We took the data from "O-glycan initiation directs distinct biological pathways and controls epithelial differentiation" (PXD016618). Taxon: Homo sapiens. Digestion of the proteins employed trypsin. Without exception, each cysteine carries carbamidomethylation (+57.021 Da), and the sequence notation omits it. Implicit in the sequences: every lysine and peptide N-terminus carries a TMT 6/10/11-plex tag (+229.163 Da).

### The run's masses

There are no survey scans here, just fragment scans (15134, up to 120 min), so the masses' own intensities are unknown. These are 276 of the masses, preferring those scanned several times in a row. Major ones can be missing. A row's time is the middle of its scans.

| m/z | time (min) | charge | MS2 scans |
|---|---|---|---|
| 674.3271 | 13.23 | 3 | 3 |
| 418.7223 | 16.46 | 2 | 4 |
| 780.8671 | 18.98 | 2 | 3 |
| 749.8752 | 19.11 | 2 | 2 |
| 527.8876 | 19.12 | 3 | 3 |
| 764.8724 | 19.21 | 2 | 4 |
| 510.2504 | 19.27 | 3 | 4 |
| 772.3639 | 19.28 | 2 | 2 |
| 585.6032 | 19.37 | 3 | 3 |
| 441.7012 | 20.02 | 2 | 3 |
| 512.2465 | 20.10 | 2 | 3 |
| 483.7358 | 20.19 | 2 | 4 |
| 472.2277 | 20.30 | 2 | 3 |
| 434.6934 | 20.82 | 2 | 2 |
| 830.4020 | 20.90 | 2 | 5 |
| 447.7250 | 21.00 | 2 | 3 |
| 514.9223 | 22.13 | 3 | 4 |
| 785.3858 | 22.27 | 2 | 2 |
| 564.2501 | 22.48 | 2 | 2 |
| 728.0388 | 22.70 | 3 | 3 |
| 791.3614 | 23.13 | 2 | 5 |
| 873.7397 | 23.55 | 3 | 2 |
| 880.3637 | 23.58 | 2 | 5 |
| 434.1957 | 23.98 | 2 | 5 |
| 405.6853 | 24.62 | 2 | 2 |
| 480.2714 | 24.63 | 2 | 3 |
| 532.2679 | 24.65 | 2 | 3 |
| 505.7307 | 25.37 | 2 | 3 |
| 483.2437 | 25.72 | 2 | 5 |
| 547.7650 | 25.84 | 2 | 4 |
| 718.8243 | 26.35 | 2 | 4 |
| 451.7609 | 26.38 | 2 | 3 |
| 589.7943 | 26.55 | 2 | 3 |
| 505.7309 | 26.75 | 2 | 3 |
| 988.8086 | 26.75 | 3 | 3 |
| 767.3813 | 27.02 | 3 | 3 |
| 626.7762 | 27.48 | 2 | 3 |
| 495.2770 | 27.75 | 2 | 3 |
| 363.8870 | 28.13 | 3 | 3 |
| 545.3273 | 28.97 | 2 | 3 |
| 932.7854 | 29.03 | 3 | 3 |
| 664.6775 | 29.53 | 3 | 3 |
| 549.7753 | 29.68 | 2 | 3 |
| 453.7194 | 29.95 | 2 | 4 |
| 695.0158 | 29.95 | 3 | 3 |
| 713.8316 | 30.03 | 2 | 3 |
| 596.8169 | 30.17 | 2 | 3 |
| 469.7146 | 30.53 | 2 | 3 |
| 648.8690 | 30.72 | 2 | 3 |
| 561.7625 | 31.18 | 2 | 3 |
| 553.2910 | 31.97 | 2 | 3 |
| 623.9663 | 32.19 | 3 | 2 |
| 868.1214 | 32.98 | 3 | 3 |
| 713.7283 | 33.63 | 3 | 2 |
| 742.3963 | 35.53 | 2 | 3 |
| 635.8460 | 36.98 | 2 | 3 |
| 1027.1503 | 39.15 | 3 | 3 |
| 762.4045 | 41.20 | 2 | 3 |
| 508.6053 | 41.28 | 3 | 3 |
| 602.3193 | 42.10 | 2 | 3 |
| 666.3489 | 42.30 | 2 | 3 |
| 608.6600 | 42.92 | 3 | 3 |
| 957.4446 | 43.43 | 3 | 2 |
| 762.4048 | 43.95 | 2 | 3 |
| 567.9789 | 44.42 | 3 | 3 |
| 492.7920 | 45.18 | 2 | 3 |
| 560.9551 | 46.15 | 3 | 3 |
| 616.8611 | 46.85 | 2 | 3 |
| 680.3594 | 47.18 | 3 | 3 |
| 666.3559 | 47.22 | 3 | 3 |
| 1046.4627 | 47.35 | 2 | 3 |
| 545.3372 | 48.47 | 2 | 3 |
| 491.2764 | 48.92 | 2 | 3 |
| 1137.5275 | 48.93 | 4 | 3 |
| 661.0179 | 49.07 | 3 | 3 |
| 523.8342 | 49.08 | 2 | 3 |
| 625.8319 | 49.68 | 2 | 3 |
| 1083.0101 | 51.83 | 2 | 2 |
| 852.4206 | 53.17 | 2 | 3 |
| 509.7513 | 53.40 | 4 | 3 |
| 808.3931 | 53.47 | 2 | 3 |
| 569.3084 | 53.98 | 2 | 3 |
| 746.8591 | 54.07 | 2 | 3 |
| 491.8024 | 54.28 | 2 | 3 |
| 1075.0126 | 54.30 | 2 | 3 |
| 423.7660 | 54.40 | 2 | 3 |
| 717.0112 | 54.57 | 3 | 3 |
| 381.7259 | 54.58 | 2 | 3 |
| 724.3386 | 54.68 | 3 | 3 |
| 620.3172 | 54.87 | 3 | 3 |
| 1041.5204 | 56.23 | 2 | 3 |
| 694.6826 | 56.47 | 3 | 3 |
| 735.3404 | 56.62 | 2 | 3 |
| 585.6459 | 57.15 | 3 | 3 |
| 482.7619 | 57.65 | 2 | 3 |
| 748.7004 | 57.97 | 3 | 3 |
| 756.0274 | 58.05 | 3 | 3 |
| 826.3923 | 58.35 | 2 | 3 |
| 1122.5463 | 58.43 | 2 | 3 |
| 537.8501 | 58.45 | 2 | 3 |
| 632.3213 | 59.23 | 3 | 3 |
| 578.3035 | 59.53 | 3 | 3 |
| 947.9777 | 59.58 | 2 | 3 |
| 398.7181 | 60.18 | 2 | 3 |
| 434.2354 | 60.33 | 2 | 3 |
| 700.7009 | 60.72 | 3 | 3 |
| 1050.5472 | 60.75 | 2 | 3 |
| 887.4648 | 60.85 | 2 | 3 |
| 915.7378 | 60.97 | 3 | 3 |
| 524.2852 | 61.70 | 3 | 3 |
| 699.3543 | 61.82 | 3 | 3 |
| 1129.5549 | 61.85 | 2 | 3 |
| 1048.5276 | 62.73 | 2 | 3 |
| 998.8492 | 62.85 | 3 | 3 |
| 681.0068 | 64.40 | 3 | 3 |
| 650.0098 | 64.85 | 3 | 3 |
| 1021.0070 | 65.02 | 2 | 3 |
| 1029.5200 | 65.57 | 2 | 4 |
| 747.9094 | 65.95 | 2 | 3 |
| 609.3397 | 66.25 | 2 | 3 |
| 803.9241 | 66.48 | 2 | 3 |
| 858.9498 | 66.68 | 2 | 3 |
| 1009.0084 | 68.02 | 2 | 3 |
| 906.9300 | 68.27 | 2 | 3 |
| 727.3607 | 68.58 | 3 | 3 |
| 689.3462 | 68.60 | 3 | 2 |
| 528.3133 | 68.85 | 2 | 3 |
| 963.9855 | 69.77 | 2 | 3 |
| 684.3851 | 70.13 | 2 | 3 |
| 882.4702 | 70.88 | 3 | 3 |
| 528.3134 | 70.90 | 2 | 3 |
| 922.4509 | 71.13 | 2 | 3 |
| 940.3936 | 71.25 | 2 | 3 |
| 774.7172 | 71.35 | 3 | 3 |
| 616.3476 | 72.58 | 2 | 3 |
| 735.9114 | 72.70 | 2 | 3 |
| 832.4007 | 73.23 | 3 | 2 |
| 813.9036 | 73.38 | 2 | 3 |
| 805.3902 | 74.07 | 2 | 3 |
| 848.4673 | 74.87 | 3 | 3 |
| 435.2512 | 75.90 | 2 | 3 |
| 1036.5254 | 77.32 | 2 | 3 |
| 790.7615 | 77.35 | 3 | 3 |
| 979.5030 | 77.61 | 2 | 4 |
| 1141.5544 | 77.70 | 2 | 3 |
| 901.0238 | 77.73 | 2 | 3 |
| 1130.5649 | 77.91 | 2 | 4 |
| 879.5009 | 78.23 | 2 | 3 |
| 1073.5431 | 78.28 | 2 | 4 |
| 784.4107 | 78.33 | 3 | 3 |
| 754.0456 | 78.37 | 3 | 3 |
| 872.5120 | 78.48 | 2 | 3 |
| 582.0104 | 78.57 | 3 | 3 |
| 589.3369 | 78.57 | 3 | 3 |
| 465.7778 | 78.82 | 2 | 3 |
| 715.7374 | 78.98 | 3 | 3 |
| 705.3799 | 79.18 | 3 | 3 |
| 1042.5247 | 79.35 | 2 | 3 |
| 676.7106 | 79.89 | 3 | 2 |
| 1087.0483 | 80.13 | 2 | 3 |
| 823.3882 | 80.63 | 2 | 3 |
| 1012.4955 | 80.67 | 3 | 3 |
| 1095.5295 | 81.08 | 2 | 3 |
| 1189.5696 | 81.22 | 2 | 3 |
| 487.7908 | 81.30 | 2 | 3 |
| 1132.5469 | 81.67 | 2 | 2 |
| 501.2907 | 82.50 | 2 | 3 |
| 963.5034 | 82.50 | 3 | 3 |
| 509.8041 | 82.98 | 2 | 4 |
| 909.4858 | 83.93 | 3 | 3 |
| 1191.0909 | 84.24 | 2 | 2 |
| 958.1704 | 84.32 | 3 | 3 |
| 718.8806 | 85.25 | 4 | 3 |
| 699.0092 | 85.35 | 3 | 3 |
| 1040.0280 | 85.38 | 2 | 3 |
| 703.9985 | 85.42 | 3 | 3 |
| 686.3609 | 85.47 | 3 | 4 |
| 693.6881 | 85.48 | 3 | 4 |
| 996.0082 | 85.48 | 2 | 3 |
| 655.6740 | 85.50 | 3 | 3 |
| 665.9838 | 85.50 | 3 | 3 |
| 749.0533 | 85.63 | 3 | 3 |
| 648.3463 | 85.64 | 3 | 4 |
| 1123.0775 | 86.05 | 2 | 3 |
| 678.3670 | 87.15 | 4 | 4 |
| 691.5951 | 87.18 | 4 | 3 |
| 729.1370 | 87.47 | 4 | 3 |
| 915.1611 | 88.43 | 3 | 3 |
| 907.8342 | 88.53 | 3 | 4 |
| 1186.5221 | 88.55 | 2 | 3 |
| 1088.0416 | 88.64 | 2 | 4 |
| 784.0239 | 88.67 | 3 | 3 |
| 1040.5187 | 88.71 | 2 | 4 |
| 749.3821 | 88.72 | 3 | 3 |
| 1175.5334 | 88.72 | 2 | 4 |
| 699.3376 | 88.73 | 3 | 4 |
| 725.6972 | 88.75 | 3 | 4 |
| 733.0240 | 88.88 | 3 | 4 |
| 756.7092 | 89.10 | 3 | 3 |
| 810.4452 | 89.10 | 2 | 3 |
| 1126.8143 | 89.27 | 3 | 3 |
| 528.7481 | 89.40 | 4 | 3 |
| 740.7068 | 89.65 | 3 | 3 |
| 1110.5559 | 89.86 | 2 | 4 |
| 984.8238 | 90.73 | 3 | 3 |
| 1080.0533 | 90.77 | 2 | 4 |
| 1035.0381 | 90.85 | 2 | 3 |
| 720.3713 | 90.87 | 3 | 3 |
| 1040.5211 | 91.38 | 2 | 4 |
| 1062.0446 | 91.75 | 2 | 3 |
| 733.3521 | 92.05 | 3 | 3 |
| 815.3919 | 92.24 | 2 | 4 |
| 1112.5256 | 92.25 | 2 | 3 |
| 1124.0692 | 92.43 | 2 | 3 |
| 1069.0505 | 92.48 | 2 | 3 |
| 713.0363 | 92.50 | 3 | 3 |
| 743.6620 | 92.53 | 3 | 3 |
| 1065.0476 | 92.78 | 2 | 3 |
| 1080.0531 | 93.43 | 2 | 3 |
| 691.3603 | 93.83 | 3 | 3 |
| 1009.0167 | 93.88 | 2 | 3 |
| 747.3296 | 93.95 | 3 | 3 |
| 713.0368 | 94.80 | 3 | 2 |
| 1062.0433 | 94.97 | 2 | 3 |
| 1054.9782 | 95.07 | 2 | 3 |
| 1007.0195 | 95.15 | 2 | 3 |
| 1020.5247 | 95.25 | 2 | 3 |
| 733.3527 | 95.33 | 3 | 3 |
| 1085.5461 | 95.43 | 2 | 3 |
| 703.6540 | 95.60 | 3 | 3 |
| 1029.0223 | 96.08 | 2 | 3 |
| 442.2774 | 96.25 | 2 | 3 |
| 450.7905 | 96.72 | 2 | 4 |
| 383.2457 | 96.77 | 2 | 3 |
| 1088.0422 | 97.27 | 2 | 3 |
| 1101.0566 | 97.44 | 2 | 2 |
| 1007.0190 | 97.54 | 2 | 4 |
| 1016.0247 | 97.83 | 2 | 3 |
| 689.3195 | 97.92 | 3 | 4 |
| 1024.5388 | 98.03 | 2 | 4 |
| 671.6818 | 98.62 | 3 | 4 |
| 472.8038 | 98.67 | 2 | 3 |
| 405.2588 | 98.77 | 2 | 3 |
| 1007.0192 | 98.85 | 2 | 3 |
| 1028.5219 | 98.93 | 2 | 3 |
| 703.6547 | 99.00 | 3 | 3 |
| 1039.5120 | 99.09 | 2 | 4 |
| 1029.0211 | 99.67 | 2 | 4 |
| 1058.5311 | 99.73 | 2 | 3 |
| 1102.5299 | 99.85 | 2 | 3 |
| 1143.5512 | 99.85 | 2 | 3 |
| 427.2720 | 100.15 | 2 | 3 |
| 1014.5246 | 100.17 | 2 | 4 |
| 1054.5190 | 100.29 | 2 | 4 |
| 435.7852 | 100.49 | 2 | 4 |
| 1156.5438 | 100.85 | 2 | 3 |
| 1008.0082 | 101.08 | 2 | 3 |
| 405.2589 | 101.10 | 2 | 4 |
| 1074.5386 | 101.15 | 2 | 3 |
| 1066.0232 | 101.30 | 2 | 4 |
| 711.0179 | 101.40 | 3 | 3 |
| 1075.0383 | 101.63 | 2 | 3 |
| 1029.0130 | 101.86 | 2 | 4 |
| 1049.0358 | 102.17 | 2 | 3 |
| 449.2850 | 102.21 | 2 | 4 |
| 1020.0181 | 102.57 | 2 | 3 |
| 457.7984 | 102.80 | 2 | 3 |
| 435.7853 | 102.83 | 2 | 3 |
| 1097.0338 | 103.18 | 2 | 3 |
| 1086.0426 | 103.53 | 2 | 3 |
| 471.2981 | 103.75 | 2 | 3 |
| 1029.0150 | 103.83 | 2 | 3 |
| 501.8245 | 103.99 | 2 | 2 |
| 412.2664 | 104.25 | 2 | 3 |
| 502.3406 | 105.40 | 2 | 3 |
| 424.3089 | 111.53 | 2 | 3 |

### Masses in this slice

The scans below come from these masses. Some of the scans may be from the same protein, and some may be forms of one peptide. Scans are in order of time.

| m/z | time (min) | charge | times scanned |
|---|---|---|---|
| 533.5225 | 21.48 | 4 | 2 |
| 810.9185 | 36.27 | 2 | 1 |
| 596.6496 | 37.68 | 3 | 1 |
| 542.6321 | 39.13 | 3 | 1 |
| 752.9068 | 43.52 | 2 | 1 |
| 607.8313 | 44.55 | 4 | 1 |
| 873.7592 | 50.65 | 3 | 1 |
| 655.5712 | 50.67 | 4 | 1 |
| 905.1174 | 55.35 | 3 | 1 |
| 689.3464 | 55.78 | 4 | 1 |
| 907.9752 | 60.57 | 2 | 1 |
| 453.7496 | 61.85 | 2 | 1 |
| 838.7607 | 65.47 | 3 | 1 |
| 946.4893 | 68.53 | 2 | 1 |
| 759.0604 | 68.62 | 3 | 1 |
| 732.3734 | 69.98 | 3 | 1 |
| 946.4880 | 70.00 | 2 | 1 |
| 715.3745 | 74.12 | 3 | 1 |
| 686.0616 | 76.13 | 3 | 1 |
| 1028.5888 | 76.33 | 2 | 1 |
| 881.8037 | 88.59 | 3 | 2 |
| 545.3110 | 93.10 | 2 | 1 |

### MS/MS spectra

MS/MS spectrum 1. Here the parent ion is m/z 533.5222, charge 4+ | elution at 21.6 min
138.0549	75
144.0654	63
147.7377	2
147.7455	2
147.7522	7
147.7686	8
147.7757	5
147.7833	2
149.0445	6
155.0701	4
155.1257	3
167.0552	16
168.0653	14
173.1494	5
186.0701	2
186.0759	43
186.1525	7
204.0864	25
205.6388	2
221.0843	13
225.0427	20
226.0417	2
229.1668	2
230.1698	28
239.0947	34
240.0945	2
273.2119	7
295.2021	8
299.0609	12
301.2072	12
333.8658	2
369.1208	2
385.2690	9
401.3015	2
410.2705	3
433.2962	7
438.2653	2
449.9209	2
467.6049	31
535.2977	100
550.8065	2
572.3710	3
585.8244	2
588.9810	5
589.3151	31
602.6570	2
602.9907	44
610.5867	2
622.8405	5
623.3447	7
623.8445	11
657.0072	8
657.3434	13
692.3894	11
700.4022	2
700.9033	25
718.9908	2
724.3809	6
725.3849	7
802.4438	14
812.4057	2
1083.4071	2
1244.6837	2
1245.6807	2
What each peak is: oxonium HexNAc fragment 138.0549, oxonium HexNAc fragment 144.0654, oxonium HexNAc-2H2O 168.0653, oxonium HexNAc-H2O 186.0759, oxonium HexNAc 204.0864, tag ion 230.1698, a1 273.2119, y3^2 295.2021, b1 301.2072, a2 410.2705, y2 433.2962, b2 438.2653, Y0^3 467.6049, Y1^3 535.2977, y8^2 550.8065, y3-17 572.3710, Y0^2 700.9033, Y1^2 802.4438, b6 812.4057
Proposed peptide: AHTTGDRGK with O-linked sugar of composition HexNAc2Hex2 (+730.264 Da); the site is not settled
Estimated confidence: 0.90

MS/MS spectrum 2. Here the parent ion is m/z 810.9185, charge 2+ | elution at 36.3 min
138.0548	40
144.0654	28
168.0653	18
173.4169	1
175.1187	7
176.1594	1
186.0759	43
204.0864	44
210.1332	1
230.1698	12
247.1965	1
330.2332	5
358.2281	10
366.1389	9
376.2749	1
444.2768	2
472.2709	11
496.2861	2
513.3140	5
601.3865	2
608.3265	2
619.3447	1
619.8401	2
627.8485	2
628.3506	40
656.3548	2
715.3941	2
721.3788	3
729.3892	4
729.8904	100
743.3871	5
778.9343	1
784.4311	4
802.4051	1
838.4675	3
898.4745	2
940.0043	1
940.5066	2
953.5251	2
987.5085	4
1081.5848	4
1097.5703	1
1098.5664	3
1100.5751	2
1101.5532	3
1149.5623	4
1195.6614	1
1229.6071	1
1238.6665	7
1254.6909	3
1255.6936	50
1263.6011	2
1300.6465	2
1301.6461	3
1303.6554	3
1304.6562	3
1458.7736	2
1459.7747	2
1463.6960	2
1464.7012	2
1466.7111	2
What each peak is: oxonium HexNAc fragment 138.0548, oxonium HexNAc fragment 144.0654, oxonium HexNAc-2H2O 168.0653, y1 175.1187, oxonium HexNAc-H2O 186.0759, oxonium HexNAc 204.0864, tag ion 230.1698, a1 330.2332, b1 358.2281, oxonium HexHexNAc 366.1389, a2 444.2768, b2 472.2709, y4-17 496.2861, y4 513.3140, Y0^2 628.3506, b4 656.3548, a5 715.3941, Y1^2 729.8904, b5 743.3871, y7 784.4311, y8 898.4745, b7 953.5251, b8 1081.5848, Y0 1255.6936, Y1 1458.7736, Y1 iso1 1459.7747
Proposed peptide: QNPSSPLQR with O-linked sugar of composition HexNAc1Hex1 (+365.132 Da); the site is not settled
Estimated confidence: 0.90

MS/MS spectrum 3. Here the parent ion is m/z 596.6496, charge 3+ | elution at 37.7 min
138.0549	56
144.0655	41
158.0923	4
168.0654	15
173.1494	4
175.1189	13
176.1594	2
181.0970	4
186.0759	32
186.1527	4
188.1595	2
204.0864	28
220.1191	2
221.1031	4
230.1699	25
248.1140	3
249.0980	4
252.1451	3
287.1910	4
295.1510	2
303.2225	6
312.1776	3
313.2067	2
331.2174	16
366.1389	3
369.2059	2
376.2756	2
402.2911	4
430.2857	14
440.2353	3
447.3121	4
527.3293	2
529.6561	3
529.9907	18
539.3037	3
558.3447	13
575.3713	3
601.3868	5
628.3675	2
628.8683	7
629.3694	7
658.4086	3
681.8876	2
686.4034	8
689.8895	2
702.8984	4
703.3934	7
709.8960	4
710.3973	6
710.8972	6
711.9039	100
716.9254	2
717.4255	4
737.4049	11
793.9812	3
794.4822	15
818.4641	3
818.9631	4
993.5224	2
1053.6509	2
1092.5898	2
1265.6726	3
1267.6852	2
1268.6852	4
What each peak is: oxonium HexNAc fragment 138.0549, oxonium HexNAc fragment 144.0655, y1-17 158.0923, oxonium HexNAc-2H2O 168.0654, y1 175.1189, oxonium HexNAc-H2O 186.0759, oxonium HexNAc 204.0864, tag ion 230.1699, y2-17 295.1510, a1 303.2225, y2 312.1776, b1 331.2174, oxonium HexHexNAc 366.1389, y6^2 369.2059, a2 402.2911, b2 430.2857, y3 440.2353, y4 539.3037, b3 558.3447, a4 658.4086, b4 686.4034, Y0^2 711.9039, y6 737.4049, y8 993.5224, y9 1092.5898
Proposed peptide: TVQQPTVQHR + O-linked sugar of composition HexNAc1Hex1 (+365.132 Da) (site open)
Estimated confidence: 0.90

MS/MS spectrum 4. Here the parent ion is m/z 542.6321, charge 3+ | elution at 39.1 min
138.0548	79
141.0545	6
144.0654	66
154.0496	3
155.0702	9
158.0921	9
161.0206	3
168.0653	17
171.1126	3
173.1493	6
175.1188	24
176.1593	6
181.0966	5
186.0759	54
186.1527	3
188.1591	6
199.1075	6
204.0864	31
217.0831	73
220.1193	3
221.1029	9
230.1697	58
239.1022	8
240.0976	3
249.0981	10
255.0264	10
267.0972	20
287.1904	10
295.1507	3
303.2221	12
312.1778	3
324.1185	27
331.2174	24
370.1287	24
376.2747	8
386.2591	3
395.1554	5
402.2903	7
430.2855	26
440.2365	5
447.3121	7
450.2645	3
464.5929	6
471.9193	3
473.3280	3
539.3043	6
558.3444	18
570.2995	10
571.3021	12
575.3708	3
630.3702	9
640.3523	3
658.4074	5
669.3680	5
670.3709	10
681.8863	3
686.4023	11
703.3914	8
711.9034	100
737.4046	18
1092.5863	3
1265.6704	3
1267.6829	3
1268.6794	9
What each peak is: oxonium HexNAc fragment 138.0548, oxonium HexNAc fragment 144.0654, y1-17 158.0921, oxonium HexNAc-2H2O 168.0653, int. PT-28 171.1126, y1 175.1188, int. PT-18 181.0966, oxonium HexNAc-H2O 186.0759, int. PT 199.1075, oxonium HexNAc 204.0864, tag ion 230.1697, y2-17 295.1507, a1 303.2221, y2 312.1778, b1 331.2174, a2 402.2903, b2 430.2855, y3 440.2365, y4 539.3043, b3 558.3444, y5 640.3523, a4 658.4074, b4 686.4023, Y0^2 711.9034, y6 737.4046, y9 1092.5863
Proposed peptide: TVQQPTVQHR with O-linked sugar of composition HexNAc1 (+203.079 Da); the site is not settled
Estimated confidence: 0.90

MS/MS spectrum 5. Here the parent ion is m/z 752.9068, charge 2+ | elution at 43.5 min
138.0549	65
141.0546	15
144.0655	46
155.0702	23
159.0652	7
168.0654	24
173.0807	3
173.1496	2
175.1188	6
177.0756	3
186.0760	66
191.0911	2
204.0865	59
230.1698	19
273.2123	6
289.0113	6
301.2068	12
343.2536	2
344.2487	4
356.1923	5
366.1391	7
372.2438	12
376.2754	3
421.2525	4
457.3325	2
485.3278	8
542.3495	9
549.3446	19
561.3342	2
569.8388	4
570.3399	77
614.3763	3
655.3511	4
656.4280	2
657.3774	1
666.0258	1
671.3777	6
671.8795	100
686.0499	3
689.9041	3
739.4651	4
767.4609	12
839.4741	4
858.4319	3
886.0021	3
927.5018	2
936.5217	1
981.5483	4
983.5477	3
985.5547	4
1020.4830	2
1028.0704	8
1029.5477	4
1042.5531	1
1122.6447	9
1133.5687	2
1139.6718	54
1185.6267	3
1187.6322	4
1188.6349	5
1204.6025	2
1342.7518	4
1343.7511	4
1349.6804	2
What each peak is: oxonium HexNAc fragment 138.0549, oxonium HexNAc fragment 144.0655, oxonium HexNAc-2H2O 168.0654, y1 175.1188, oxonium HexNAc-H2O 186.0760, oxonium HexNAc 204.0865, tag ion 230.1698, a1 273.2123, b1 301.2068, a2 344.2487, y3-17 356.1923, oxonium HexHexNAc 366.1391, b2 372.2438, a3 457.3325, b3 485.3278, b4 542.3495, Y0^2 570.3399, y6 655.3511, Y1^2 671.8795, a6 739.4651, b6 767.4609, y8 839.4741, Y0 1139.6718, Y1 1342.7518, Y1 iso1 1343.7511
Proposed peptide: AALGPQPT[+365.1322]R
Estimated confidence: 0.90

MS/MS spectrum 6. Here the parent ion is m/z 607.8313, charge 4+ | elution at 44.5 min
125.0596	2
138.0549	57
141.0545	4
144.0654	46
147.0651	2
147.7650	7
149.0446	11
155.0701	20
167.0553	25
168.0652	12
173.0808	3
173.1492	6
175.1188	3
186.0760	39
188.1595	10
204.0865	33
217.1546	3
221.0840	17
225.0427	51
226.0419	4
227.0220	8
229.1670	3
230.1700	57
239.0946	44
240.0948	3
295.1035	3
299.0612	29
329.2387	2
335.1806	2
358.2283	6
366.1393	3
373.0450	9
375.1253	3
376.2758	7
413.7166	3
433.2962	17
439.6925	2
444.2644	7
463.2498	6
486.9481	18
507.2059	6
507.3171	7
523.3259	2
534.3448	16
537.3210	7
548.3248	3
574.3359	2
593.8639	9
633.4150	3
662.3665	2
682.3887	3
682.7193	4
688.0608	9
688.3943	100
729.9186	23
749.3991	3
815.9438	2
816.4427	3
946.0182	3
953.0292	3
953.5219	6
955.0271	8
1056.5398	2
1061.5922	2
What each peak is: oxonium HexNAc fragment 138.0549, oxonium HexNAc fragment 144.0654, oxonium HexNAc-2H2O 168.0652, oxonium HexNAc-H2O 186.0760, oxonium HexNAc 204.0865, y2^2 217.1546, tag ion 230.1700, b1 358.2283, oxonium HexHexNAc 366.1393, y1 376.2758, y2 433.2962, b5^2 537.3210, y3 548.3248, b6^2 593.8639, y4 662.3665, Y0^3 688.3943, y9-17^2 729.9186, y5 749.3991, b10^2 815.9438, b10^2 iso1 816.4427
Proposed peptide: QETQKIQSNDGK with O-linked sugar of composition HexNAc1Hex1 (+365.132 Da); the site is not settled
Estimated confidence: 0.90

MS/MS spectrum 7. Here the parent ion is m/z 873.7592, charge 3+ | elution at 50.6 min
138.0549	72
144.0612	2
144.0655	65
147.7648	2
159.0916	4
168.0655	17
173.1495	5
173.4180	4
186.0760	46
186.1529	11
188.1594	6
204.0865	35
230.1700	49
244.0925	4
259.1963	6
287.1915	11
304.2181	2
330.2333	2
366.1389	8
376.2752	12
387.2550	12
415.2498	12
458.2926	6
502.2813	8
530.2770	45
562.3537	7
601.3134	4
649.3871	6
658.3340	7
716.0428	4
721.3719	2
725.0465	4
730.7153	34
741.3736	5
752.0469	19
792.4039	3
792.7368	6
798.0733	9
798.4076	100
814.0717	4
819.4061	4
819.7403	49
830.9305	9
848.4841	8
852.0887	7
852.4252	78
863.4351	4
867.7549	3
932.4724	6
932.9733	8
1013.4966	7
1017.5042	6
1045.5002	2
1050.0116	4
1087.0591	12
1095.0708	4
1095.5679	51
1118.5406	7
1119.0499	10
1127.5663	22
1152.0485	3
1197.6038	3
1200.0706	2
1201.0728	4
What each peak is: oxonium HexNAc fragment 138.0549, oxonium HexNAc fragment 144.0655, imm. W 159.0916, oxonium HexNAc-2H2O 168.0655, oxonium HexNAc-H2O 186.0760, oxonium HexNAc 204.0865, tag ion 230.1700, int. QD 244.0925, a1 259.1963, b1 287.1915, oxonium HexHexNAc 366.1389, y1 376.2752, a2 387.2550, b2 415.2498, a3 502.2813, b3 530.2770, y2 562.3537, b4 601.3134, y3 649.3871, b5 658.3340, b6-64 741.3736, Y0^3 752.0469, Y1^3 819.7403, y5 848.4841, prec-64^3 852.4252, Y0^2 1127.5663
Proposed peptide: GQDAGM[+15.9949]ASGRTEAQSWK + O-linked sugar of composition HexNAc1Hex1 (+365.132 Da) (site open)
Estimated confidence: 0.90

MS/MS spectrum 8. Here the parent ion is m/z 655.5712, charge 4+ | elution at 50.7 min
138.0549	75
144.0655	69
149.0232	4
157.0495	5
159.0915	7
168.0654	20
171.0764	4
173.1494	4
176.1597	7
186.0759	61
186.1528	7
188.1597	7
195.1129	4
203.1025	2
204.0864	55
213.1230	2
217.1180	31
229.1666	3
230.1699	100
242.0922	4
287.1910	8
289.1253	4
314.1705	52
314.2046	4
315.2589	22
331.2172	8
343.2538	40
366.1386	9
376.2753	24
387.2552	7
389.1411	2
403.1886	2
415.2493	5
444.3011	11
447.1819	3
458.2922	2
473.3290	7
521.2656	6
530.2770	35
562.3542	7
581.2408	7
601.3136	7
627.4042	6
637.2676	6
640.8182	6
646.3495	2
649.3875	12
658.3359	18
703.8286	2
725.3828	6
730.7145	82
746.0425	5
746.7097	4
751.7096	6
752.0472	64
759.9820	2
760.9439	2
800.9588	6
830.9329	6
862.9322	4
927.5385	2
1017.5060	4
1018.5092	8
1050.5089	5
What each peak is: oxonium HexNAc fragment 138.0549, oxonium HexNAc fragment 144.0655, imm. W 159.0915, oxonium HexNAc-2H2O 168.0654, oxonium HexNAc-H2O 186.0759, oxonium HexNAc 204.0864, tag ion 230.1699, b1 287.1910, oxonium HexHexNAc 366.1386, y1 376.2753, a2 387.2552, b2 415.2493, b3 530.2770, y2 562.3542, b4 601.3136, y9^2 646.3495, y3 649.3875, b5 658.3359, b12^2 703.8286, y11^2 725.3828, Y0^3 752.0472, y14-64^2 830.9329, y14^2 862.9322
Proposed peptide: GQDAGM[+15.9949]ASGRTEAQSWK, carrying O-linked sugar of composition HexNAc1Hex1 (+365.132 Da) at an undetermined site
Estimated confidence: 0.90

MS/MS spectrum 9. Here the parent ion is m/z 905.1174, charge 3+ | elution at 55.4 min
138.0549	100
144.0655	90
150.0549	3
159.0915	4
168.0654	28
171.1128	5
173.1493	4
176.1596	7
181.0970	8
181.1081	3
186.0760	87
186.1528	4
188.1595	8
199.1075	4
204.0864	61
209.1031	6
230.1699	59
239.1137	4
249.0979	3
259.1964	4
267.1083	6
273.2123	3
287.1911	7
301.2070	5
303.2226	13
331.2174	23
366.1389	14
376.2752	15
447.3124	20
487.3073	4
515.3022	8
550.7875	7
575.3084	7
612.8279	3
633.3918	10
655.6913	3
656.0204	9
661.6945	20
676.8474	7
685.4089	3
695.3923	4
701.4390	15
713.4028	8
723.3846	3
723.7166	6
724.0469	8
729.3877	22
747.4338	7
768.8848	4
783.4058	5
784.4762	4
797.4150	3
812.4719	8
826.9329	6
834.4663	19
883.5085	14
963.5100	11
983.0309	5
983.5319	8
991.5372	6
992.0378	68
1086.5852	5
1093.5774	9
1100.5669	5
What each peak is: oxonium HexNAc fragment 138.0549, oxonium HexNAc fragment 144.0655, imm. W 159.0915, oxonium HexNAc-2H2O 168.0654, int. VA 171.1128, int. PT-18 181.0970, int. AH-28 181.1081, oxonium HexNAc-H2O 186.0760, int. PT 199.1075, oxonium HexNAc 204.0864, int. AH 209.1031, tag ion 230.1699, int. HE-28 239.1137, int. HE-18 249.0979, int. HE 267.1083, a1 303.2226, b1 331.2174, oxonium HexHexNAc 366.1389, y1 376.2752, y2 447.3124, a3 487.3073, b3 515.3022, y7^2 550.7875, b9^2 575.3084, y3 633.3918, Y0^3 661.6945, a5 685.4089, b5-18 695.3923, b5 713.4028, Y1^3 729.3877, y4 747.4338, b12^2 768.8848, a6 784.4762, b6 812.4719, y13^2 826.9329, y5 834.4663, b7 883.5085, y6 963.5100, Y0^2 992.0378, Y1^2 1093.5774, y7 1100.5669
Proposed peptide: TPSPTVAHESNWAK and O-linked sugar of composition HexNAc2Hex2 (+730.264 Da), position not fixed by the fragments
Estimated confidence: 0.90

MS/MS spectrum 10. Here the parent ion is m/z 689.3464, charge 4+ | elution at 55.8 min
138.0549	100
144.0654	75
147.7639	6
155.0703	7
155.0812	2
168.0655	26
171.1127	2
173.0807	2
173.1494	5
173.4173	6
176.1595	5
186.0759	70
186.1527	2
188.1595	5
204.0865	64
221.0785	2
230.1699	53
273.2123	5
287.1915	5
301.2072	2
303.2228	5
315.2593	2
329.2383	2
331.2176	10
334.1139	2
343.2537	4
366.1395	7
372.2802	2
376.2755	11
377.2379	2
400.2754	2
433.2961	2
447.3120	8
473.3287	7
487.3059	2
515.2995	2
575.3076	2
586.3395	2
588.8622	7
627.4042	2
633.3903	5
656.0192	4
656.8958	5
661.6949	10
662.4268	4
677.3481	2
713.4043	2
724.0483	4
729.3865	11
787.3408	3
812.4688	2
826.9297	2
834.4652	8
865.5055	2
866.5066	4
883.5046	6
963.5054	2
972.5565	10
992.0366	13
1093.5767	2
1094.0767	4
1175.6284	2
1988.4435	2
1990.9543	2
What each peak is: oxonium HexNAc fragment 138.0549, oxonium HexNAc fragment 144.0654, oxonium HexNAc-2H2O 168.0655, int. VA 171.1127, oxonium HexNAc-H2O 186.0759, oxonium HexNAc 204.0865, tag ion 230.1699, a1 303.2228, b1 331.2176, oxonium HexHexNAc 366.1395, y1 376.2755, a2 400.2754, y2 447.3120, a3 487.3059, b3 515.2995, b9^2 575.3076, y3 633.3903, Y0^3 661.6949, b5 713.4043, Y1^3 729.3865, b6 812.4688, y13^2 826.9297, y5 834.4652, b7-18 865.5055, b7 883.5046, y6 963.5054, Y0^2 992.0366, Y1^2 1093.5767, Y1^2 iso1 1094.0767
Proposed peptide: TPSPTVAHESNWAK, carrying O-linked sugar of composition HexNAc3Hex1 (+771.291 Da) at an undetermined site
Estimated confidence: 0.90

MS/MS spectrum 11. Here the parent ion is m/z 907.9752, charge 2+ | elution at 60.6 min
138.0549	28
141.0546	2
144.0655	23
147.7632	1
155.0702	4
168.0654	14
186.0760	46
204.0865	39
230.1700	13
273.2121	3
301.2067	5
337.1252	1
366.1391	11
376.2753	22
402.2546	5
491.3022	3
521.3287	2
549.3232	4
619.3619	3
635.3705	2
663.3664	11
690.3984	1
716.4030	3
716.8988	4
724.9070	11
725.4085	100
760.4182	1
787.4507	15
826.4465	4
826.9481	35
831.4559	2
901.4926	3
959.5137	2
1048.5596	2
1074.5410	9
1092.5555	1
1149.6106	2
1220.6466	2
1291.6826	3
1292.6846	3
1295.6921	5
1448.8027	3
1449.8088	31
What each peak is: oxonium HexNAc fragment 138.0549, oxonium HexNAc fragment 144.0655, oxonium HexNAc-2H2O 168.0654, oxonium HexNAc-H2O 186.0760, oxonium HexNAc 204.0865, tag ion 230.1700, a1 273.2121, b1 301.2067, oxonium HexHexNAc 366.1391, y1 376.2753, b2 402.2546, y2 491.3022, a3 521.3287, b3 549.3232, y3 619.3619, a4 635.3705, b4 663.3664, y4 690.3984, Y0^2 725.4085, b5 760.4182, y5 787.4507, Y1^2 826.9481, b6 831.4559, y6 901.4926, b7 959.5137, y7 1048.5596, b8 1074.5410, y8 1149.6106, Y0 1449.8088
Proposed peptide: AT[+365.1322]FNPAQDK
Estimated confidence: 0.90

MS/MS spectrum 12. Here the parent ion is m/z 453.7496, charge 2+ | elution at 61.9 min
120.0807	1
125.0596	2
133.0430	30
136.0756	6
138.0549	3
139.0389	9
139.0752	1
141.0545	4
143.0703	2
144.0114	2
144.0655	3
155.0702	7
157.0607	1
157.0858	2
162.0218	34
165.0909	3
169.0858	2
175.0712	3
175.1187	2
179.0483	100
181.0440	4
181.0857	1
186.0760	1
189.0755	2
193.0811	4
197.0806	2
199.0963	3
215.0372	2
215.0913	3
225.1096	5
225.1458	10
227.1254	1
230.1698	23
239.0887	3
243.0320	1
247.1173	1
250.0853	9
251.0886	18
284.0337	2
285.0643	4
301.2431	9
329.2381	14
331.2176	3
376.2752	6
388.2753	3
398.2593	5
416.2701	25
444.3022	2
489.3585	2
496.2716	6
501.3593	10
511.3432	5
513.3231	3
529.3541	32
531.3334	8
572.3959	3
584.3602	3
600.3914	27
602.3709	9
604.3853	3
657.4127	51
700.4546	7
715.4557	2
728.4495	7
What each peak is: imm. C(cam) 133.0430, y1 179.0483, tag ion 230.1698, y2 250.0853, a1 301.2431, b1 329.2381, a2 388.2753, b2-18 398.2593, b2 416.2701, a3 501.3593, b3-18 511.3432, b3 529.3541, a4 572.3959, b4 600.3914, b5 657.4127, a6 700.4546, b6 728.4495
Proposed peptide: VSLAGAC
Estimated confidence: 0.98

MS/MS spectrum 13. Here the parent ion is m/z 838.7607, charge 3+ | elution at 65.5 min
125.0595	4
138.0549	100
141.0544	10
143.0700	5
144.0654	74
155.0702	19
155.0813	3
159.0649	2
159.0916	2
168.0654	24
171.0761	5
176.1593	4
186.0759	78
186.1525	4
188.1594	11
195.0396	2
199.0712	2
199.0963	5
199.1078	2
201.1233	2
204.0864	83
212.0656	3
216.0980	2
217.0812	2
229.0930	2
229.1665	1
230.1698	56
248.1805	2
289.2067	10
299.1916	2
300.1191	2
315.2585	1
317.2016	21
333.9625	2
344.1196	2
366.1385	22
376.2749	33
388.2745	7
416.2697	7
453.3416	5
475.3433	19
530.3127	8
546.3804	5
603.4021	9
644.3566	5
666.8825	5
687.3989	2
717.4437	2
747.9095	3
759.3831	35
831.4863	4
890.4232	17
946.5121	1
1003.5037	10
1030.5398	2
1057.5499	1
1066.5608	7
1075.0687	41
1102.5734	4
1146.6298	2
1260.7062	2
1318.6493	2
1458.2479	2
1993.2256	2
What each peak is: oxonium HexNAc fragment 138.0549, oxonium HexNAc fragment 144.0654, oxonium HexNAc-2H2O 168.0654, oxonium HexNAc-H2O 186.0759, int. TD-18 199.0712, int. VT 201.1233, oxonium HexNAc 204.0864, int. TD 217.0812, int. NN 229.0930, tag ion 230.1698, a1 289.2067, b1 317.2016, int. NND 344.1196, oxonium HexHexNAc 366.1385, y1 376.2749, a2 388.2745, b2 416.2697, y2 475.3433, b3 530.3127, y3 546.3804, y4 603.4021, b4 644.3566, y5 717.4437, b5 759.3831, y6 831.4863, b6 890.4232, y7 946.5121, b7 1003.5037, y8-17 1030.5398, Y0^2 1075.0687, b8 1102.5734, y9 1146.6298, b10 1318.6493
Proposed peptide: SVNNDMIVTDNNGAVK with O-linked sugar of composition HexNAc1Hex1 (+365.132 Da) (unlocalised)
Estimated confidence: 0.90

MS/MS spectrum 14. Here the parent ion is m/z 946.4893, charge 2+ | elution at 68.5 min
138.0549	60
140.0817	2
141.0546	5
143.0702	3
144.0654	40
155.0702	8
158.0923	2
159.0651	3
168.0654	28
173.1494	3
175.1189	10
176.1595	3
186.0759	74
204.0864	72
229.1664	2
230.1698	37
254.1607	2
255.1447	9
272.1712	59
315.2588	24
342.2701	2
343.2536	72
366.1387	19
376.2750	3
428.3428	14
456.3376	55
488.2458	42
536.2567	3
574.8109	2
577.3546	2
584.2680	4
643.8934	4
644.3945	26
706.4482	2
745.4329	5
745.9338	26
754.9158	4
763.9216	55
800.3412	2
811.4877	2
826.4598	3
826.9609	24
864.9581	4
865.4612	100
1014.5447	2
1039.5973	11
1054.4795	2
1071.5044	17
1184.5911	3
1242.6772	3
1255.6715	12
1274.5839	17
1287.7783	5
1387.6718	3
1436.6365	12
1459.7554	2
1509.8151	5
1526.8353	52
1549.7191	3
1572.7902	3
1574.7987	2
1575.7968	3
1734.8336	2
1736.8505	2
What each peak is: oxonium HexNAc fragment 138.0549, oxonium HexNAc fragment 144.0654, y1-17 158.0923, oxonium HexNAc-2H2O 168.0654, y1 175.1189, oxonium HexNAc-H2O 186.0759, oxonium HexNAc 204.0864, tag ion 230.1698, y2-18 254.1607, y2-17 255.1447, y2 272.1712, a1 315.2588, b1 343.2536, oxonium HexHexNAc 366.1387, a2 428.3428, b2 456.3376, y4 488.2458, y10^2 536.2567, int. PGSNLD 584.2680, Y0^2 763.9216, b6 811.4877, Y1^2 865.4612, b8 1039.5973, y10-17 1054.4795, y10 1071.5044, y11 1184.5911, b10 1255.6715, Y0 1526.8353
Proposed peptide: LIPGSNLDSEPR, carrying O-linked sugar of composition HexNAc1Hex1 (+365.132 Da) at an undetermined site
Estimated confidence: 0.90

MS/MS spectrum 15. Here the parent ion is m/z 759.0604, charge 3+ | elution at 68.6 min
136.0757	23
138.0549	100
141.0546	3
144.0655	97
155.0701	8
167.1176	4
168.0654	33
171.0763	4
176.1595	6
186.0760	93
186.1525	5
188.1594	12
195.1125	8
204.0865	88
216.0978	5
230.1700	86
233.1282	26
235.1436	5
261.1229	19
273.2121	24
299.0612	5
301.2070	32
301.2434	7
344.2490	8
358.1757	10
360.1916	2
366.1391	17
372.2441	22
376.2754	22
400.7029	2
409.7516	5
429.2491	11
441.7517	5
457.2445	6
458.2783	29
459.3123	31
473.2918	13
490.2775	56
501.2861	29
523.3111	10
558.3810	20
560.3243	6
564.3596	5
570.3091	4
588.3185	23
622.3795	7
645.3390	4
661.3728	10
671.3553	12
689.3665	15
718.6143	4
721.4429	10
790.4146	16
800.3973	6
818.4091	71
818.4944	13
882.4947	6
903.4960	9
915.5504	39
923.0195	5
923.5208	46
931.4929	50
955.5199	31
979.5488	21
What each peak is: imm. Y 136.0757, oxonium HexNAc fragment 138.0549, oxonium HexNAc fragment 144.0655, int. PP-28 167.1176, oxonium HexNAc-2H2O 168.0654, oxonium HexNAc-H2O 186.0760, int. PP 195.1125, oxonium HexNAc 204.0865, tag ion 230.1700, int. PY-28 233.1282, int. PY 261.1229, a1 273.2121, b1 301.2070, a2 344.2490, int. PPY 358.1757, int. PYV 360.1916, oxonium HexHexNAc 366.1391, b2 372.2441, y1 376.2754, y5-64^2 409.7516, y5^2 441.7517, int. PPYV 457.2445, y6-64^2 458.2783, y2-64 459.3123, a3 473.2918, y6^2 490.2775, b3 501.2861, y2 523.3111, y3-64 558.3810, a4 560.3243, b4-18 570.3091, b4 588.3185, y3 622.3795, a5 661.3728, b5-18 671.3553, b5 689.3665, y4-64 721.4429, a6 790.4146, b6-18 800.3973, b6 818.4091, y5-64 818.4944, y5 882.4947, a7 903.4960, y6-64 915.5504, b7 931.4929, Y0^2 955.5199, y6 979.5488
Proposed peptide: AAESTEIPPYVM[+15.9949]K plus O-linked sugar of composition HexNAc1Hex1 (+365.132 Da), site not determined
Estimated confidence: 0.90

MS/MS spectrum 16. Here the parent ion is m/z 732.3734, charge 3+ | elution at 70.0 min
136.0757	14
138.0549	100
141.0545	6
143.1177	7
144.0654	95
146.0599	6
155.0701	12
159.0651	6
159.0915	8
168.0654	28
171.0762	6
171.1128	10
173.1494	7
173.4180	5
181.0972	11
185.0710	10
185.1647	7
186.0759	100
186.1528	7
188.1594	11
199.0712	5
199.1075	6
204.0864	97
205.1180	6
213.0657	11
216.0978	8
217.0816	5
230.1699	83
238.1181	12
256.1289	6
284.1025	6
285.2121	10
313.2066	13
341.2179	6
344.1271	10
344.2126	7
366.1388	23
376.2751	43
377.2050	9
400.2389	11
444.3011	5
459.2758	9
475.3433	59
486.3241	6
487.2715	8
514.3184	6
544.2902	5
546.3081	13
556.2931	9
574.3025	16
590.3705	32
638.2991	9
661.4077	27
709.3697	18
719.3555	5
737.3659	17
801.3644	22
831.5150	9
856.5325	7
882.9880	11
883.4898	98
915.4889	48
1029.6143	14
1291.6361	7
What each peak is: imm. Y 136.0757, oxonium HexNAc fragment 138.0549, int. GL-28 143.1177, oxonium HexNAc fragment 144.0654, oxonium HexNAc-2H2O 168.0654, int. GL 171.1128, int. PT-18 181.0972, oxonium HexNAc-H2O 186.0759, int. PT 199.1075, oxonium HexNAc 204.0864, tag ion 230.1699, int. PTG-18 238.1181, int. PTG 256.1289, oxonium HexHexNAc 366.1388, y1 376.2751, b1 377.2050, b2-64 400.2389, y2 475.3433, b3-64 487.2715, b4-64 574.3025, y3 590.3705, b4 638.2991, y4 661.4077, b5-64 737.3659, b5 801.3644, y6 831.5150, Y0^2 915.4889, y8 1029.6143, b11-64 1291.6361
Proposed peptide: M[+15.9949]SSSYPTGLADVK + O-linked sugar of composition HexNAc1Hex1 (+365.132 Da) (site open)
Estimated confidence: 0.90

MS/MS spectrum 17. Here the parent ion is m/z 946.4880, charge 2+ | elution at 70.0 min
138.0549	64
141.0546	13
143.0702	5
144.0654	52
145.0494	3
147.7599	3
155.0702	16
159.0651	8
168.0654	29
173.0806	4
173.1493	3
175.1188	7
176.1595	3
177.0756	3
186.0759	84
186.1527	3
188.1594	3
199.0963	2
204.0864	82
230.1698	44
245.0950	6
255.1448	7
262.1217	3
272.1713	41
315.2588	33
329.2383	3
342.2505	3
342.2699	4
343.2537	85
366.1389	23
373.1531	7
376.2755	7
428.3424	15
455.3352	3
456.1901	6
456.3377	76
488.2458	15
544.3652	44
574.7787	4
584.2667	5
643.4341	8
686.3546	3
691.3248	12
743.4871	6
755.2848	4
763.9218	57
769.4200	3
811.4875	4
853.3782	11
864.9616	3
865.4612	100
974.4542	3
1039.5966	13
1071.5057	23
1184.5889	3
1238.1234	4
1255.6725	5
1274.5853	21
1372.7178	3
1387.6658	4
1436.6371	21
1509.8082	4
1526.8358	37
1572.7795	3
What each peak is: oxonium HexNAc fragment 138.0549, oxonium HexNAc fragment 144.0654, oxonium HexNAc-2H2O 168.0654, y1 175.1188, oxonium HexNAc-H2O 186.0759, oxonium HexNAc 204.0864, tag ion 230.1698, y2-17 255.1448, y2 272.1713, a1 315.2588, b1 343.2537, oxonium HexHexNAc 366.1389, a2 428.3424, b2 456.3377, y4 488.2458, int. PGSNLD 584.2667, Y0^2 763.9218, b6 811.4875, Y1^2 865.4612, y9 974.4542, b8 1039.5966, y10 1071.5057, y11 1184.5889, b10 1255.6725, Y0 1526.8358
Proposed peptide: LIPGSNLDSEPR, carrying O-linked sugar of composition HexNAc1Hex1 (+365.132 Da) at an undetermined site
Estimated confidence: 0.90

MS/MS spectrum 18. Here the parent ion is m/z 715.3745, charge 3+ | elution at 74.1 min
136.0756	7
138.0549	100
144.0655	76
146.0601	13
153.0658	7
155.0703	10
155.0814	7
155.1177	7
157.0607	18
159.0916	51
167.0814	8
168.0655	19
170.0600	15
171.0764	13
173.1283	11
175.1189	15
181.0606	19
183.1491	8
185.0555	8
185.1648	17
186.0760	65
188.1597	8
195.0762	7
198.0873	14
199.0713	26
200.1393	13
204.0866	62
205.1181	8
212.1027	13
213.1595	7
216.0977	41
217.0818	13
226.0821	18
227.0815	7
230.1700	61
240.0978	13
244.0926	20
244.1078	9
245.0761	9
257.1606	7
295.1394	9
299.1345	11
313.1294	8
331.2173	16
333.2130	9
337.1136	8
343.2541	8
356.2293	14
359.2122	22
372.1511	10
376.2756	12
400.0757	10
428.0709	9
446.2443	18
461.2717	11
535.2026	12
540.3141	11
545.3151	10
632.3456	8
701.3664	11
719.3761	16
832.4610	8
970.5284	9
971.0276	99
What each peak is: imm. Y 136.0756, oxonium HexNAc fragment 138.0549, oxonium HexNAc fragment 144.0655, oxonium HexNAc-2H2O 168.0655, y1 175.1189, oxonium HexNAc-H2O 186.0760, int. SQ-18 198.0873, oxonium HexNAc 204.0866, int. SQ 216.0977, tag ion 230.1700, a1 331.2173, b1 359.2122, b2 446.2443, b3 545.3151, b4 632.3456, b5-18 701.3664, b5 719.3761, b6 832.4610, Y0^2 971.0276
Proposed peptide: ESVSSLQTTSQYLIR with O-linked sugar of composition HexNAc1 (+203.079 Da); the site is not settled
Estimated confidence: 0.90

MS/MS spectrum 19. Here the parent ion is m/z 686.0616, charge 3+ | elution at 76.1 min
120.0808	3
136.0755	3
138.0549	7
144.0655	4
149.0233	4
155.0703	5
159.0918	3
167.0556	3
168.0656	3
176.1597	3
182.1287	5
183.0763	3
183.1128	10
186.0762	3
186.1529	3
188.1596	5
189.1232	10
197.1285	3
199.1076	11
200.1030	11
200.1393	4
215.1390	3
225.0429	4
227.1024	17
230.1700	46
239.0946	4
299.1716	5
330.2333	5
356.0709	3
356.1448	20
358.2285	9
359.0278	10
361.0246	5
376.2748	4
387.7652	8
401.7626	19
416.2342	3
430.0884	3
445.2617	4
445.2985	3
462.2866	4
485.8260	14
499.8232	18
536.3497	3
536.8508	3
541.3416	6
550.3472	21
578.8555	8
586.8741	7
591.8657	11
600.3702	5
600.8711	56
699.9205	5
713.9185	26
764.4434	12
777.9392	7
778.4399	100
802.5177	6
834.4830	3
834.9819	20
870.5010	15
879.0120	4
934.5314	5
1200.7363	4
What each peak is: y2 189.1232, int. PV 197.1285, int. TP 199.1076, int. AQ 200.1030, int. PE 227.1024, tag ion 230.1700, y3-18 299.1716, a1 330.2333, int. PEE 356.1448, b1 358.2285, b3^2 401.7626, b2 445.2617, int. SK 445.2985, b5^2 499.8232, b6-18^2 541.3416, b6^2 550.3472, b7-18^2 591.8657, b7^2 600.8711, b9^2 713.9185, b10^2 778.4399, b3 802.5177, b11^2 834.9819, b12^2 870.5010, b13^2 934.5314, b7 1200.7363
Proposed peptide: QSKPVTTPEEIAQVA
Estimated confidence: 0.99

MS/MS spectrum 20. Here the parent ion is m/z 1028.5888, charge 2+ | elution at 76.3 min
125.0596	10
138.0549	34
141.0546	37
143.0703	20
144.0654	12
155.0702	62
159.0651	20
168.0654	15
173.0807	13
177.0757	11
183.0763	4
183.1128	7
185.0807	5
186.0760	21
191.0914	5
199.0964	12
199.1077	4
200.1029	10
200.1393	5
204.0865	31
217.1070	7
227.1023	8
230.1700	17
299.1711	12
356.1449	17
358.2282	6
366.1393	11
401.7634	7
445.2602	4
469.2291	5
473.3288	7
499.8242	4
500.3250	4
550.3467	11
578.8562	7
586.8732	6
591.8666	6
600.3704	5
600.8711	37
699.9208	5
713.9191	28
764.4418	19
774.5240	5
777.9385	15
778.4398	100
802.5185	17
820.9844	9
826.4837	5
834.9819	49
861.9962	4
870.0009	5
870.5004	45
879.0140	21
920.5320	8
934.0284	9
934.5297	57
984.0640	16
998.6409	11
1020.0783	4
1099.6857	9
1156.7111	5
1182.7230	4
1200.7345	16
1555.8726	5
The same neutral mass as scan 19, at another charge and at about the same time. Shared peaks include that scan's b3, b7, b7^2, b9^2, b10^2, b11^2, b12^2 and b13^2.
What each peak is: int. TP 199.1077, int. AQ 200.1029, int. PE 227.1023, tag ion 230.1700, y3-18 299.1711, int. PEE 356.1449, b1 358.2282, b2 445.2602, int. PEEI 469.2291, b7-18^2 591.8666, b7^2 600.8711, b9^2 713.9191, a3 774.5240, b10^2 778.4398, b3 802.5185, b11^2 834.9819, b12^2 870.5004, b13^2 934.5297, b14^2 984.0640, b5 998.6409, prec-17^2 1020.0783, b6 1099.6857, b7-18 1182.7230, b7 1200.7345, b10 1555.8726
Proposed peptide: QSKPVTTPEEIAQVA
Estimated confidence: 0.99

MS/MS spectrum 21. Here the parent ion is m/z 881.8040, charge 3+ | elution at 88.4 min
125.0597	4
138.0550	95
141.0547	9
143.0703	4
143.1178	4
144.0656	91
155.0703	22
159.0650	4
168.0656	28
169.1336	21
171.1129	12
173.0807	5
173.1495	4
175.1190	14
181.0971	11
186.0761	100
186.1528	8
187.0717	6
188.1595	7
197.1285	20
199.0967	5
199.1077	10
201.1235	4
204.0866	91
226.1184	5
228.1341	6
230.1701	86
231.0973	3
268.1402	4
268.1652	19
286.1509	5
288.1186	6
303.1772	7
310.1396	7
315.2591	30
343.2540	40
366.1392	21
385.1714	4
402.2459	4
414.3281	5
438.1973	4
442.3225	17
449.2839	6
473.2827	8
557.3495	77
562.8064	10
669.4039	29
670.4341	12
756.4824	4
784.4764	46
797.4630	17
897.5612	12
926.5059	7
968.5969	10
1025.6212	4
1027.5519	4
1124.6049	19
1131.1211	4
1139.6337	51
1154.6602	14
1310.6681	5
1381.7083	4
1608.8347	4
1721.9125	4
What each peak is: oxonium HexNAc fragment 138.0550, int. VA-28 143.1178, oxonium HexNAc fragment 144.0656, oxonium HexNAc-2H2O 168.0656, int. PV-28 169.1336, int. VA 171.1129, y1 175.1190, int. PT-18 181.0971, oxonium HexNAc-H2O 186.0761, int. GE 187.0717, int. PV 197.1285, int. PT 199.1077, oxonium HexNAc 204.0866, int. GAP 226.1184, int. LN 228.1341, tag ion 230.1701, int. TE 231.0973, int. APV 268.1652, y2-17 286.1509, int. TEG 288.1186, y2 303.1772, a1 315.2591, b1 343.2540, oxonium HexHexNAc 366.1392, int. GEPT 385.1714, y3 402.2459, a2 414.3281, b2 442.3225, y4 473.2827, b3 557.3495, y11^2 562.8064, y6 669.4039, b4 670.4341, a5 756.4824, b5 784.4764, y8 797.4630, b6 897.5612, y9 926.5059, b7 968.5969, b8 1025.6212, y10 1027.5519, y11 1124.6049, Y0^2 1139.6337, b9 1154.6602, y13 1310.6681, y14 1381.7083, y16 1608.8347, y17 1721.9125
Proposed peptide: LVDLNLAGEPT[+365.1322]EGAPVAVQR
Estimated confidence: 0.90

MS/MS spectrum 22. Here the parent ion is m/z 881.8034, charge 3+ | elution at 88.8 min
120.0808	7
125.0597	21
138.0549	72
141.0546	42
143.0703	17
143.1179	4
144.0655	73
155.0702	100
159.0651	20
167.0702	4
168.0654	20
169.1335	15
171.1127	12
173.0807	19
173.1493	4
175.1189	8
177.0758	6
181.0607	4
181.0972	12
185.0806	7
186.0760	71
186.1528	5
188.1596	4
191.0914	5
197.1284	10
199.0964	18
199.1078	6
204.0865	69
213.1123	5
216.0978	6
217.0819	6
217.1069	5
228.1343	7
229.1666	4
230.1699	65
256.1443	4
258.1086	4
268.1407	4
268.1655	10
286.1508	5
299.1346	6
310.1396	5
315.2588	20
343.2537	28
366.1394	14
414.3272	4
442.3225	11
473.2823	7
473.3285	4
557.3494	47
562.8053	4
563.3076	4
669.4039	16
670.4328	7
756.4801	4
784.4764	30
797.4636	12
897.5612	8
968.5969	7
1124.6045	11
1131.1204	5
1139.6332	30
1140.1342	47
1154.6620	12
What each peak is: oxonium HexNAc fragment 138.0549, int. VA-28 143.1179, oxonium HexNAc fragment 144.0655, oxonium HexNAc-2H2O 168.0654, int. PV-28 169.1335, int. VA 171.1127, y1 175.1189, int. PT-18 181.0972, oxonium HexNAc-H2O 186.0760, int. PV 197.1284, int. PT 199.1078, oxonium HexNAc 204.0865, int. LN 228.1343, tag ion 230.1699, int. AGE 258.1086, int. APV 268.1655, y2-17 286.1508, a1 315.2588, b1 343.2537, oxonium HexHexNAc 366.1394, a2 414.3272, b2 442.3225, y4 473.2823, b3 557.3494, y11^2 562.8053, y11^2 iso1 563.3076, y6 669.4039, b4 670.4328, a5 756.4801, b5 784.4764, y8 797.4636, b6 897.5612, b7 968.5969, y11 1124.6045, Y0^2 1139.6332, Y0^2 iso1 1140.1342, b9 1154.6620
Proposed peptide: LVDLNLAGEPT[+365.1322]EGAPVAVQR
Estimated confidence: 0.90

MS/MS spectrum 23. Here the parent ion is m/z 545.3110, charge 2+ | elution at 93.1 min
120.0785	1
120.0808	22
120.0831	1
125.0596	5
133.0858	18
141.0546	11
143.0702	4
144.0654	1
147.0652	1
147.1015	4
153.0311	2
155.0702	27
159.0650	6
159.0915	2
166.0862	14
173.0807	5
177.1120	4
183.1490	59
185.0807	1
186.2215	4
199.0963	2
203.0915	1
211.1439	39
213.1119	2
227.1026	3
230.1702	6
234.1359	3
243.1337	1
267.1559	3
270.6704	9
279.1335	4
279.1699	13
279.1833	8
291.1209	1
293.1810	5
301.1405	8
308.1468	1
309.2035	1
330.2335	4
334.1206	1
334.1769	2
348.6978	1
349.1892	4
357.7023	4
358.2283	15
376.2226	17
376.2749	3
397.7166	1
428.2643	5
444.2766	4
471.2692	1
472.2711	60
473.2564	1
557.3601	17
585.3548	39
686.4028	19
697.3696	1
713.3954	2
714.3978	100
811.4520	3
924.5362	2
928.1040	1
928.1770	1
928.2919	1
What each peak is: imm. F 120.0808, y1 166.0862, int. PL-28 183.1490, int. PL 211.1439, int. EP 227.1026, tag ion 230.1702, int. LE 243.1337, y2 279.1699, a1 330.2335, b1 358.2283, y3 376.2226, a2 444.2766, b2 472.2711, a3 557.3601, b3 585.3548, a4 686.4028, b4-17 697.3696, b4 714.3978, b5 811.4520, b6 924.5362
Proposed peptide: QNLEPLF
Estimated confidence: 0.98

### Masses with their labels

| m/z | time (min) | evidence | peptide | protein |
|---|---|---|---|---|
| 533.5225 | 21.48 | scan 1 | AHTTGDRGK with O-linked sugar of composition HexNAc2Hex2 (+730.264 Da) (unlocalised) | ST6GALNAC1 |
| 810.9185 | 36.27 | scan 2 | QNPSSPLQR and O-linked sugar of composition HexNAc1Hex1 (+365.132 Da), position not fixed by the fragments | GOLM2 |
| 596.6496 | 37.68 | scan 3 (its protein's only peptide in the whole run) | TVQQPTVQHR, carrying O-linked sugar of composition HexNAc1Hex1 (+365.132 Da) at an undetermined site | MATN2 (rests on one peptide) |
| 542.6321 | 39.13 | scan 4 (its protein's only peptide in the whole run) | TVQQPTVQHR, carrying O-linked sugar of composition HexNAc1 (+203.079 Da) at an undetermined site | MATN2 (rests on one peptide) |
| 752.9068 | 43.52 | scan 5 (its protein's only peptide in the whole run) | AALGPQPT[+365.1322]R | TP53I13 (rests on one peptide) |
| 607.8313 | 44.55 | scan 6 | QETQKIQSNDGK with O-linked sugar of composition HexNAc1Hex1 (+365.132 Da); the site is not settled | GOLM2 |
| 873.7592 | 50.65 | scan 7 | GQDAGM[+15.9949]ASGRTEAQSWK + O-linked sugar of composition HexNAc1Hex1 (+365.132 Da) (site open) | ST6GALNAC1 |
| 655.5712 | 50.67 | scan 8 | GQDAGM[+15.9949]ASGRTEAQSWK with O-linked sugar of composition HexNAc1Hex1 (+365.132 Da) (unlocalised) | ST6GALNAC1 |
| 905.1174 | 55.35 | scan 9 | TPSPTVAHESNWAK with O-linked sugar of composition HexNAc2Hex2 (+730.264 Da); the site is not settled | PODXL |
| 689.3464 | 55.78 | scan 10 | TPSPTVAHESNWAK with O-linked sugar of composition HexNAc3Hex1 (+771.291 Da); the site is not settled | PODXL |
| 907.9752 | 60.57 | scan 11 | AT[+365.1322]FNPAQDK | PODXL |
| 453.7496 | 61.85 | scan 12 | VSLAGAC | KRT5 (or a close relative) |
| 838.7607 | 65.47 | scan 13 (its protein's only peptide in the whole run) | SVNNDMIVTDNNGAVK, carrying O-linked sugar of composition HexNAc1Hex1 (+365.132 Da) at an undetermined site | TGFBR2 (rests on one peptide) |
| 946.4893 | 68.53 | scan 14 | LIPGSNLDSEPR + O-linked sugar of composition HexNAc1Hex1 (+365.132 Da) (site open) | GOLM2 |
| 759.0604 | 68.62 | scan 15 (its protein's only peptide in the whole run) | AAESTEIPPYVM[+15.9949]K + O-linked sugar of composition HexNAc1Hex1 (+365.132 Da) (site open) | TM2D3 (rests on one peptide) |
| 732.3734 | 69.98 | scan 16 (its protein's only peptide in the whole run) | M[+15.9949]SSSYPTGLADVK and O-linked sugar of composition HexNAc1Hex1 (+365.132 Da), position not fixed by the fragments | ADM (rests on one peptide) |
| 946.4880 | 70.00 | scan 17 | LIPGSNLDSEPR with O-linked sugar of composition HexNAc1Hex1 (+365.132 Da) (unlocalised) | GOLM2 |
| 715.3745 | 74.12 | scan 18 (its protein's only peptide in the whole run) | ESVSSLQTTSQYLIR and O-linked sugar of composition HexNAc1 (+203.079 Da), position not fixed by the fragments | GINM1 (rests on one peptide) |
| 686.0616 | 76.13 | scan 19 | QSKPVTTPEEIAQVA | HSPD1 |
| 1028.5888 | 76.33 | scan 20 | QSKPVTTPEEIAQVA | HSPD1 |
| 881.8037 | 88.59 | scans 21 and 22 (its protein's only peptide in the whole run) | LVDLNLAGEPT[+365.1322]EGAPVAVQR | FZD3 (rests on one peptide) |
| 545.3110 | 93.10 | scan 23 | QNLEPLF | KRT5 (or a close relative) |

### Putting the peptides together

- Scans 1, 7 and 8: 2 peptides of Alpha-N-acetylgalactosaminide alpha-2,6-sialyltransferase 1 (ST6GALNAC1, Q9NSC7). These scans cover residues 94-102 and 141-157 of its 600 residues.
- Scans 2, 6, 14 and 17: 3 peptides of Protein GOLM2 (GOLM2, Q6P4E1). These scans cover residues 193-204 and 315-335 of its 436 residues.
- Scans 9, 10 and 11: 2 peptides of Podocalyxin (PODXL, O00592). These scans cover residues 330-343 and 386-394 of its 558 residues.
- Scans 12 and 23: 2 peptides of Keratin, type II cytoskeletal 5 (KRT5, P13647). These scans cover residues 49-55 and 213-219 of its 590 residues. 1 of the peptides could also come from a close relative.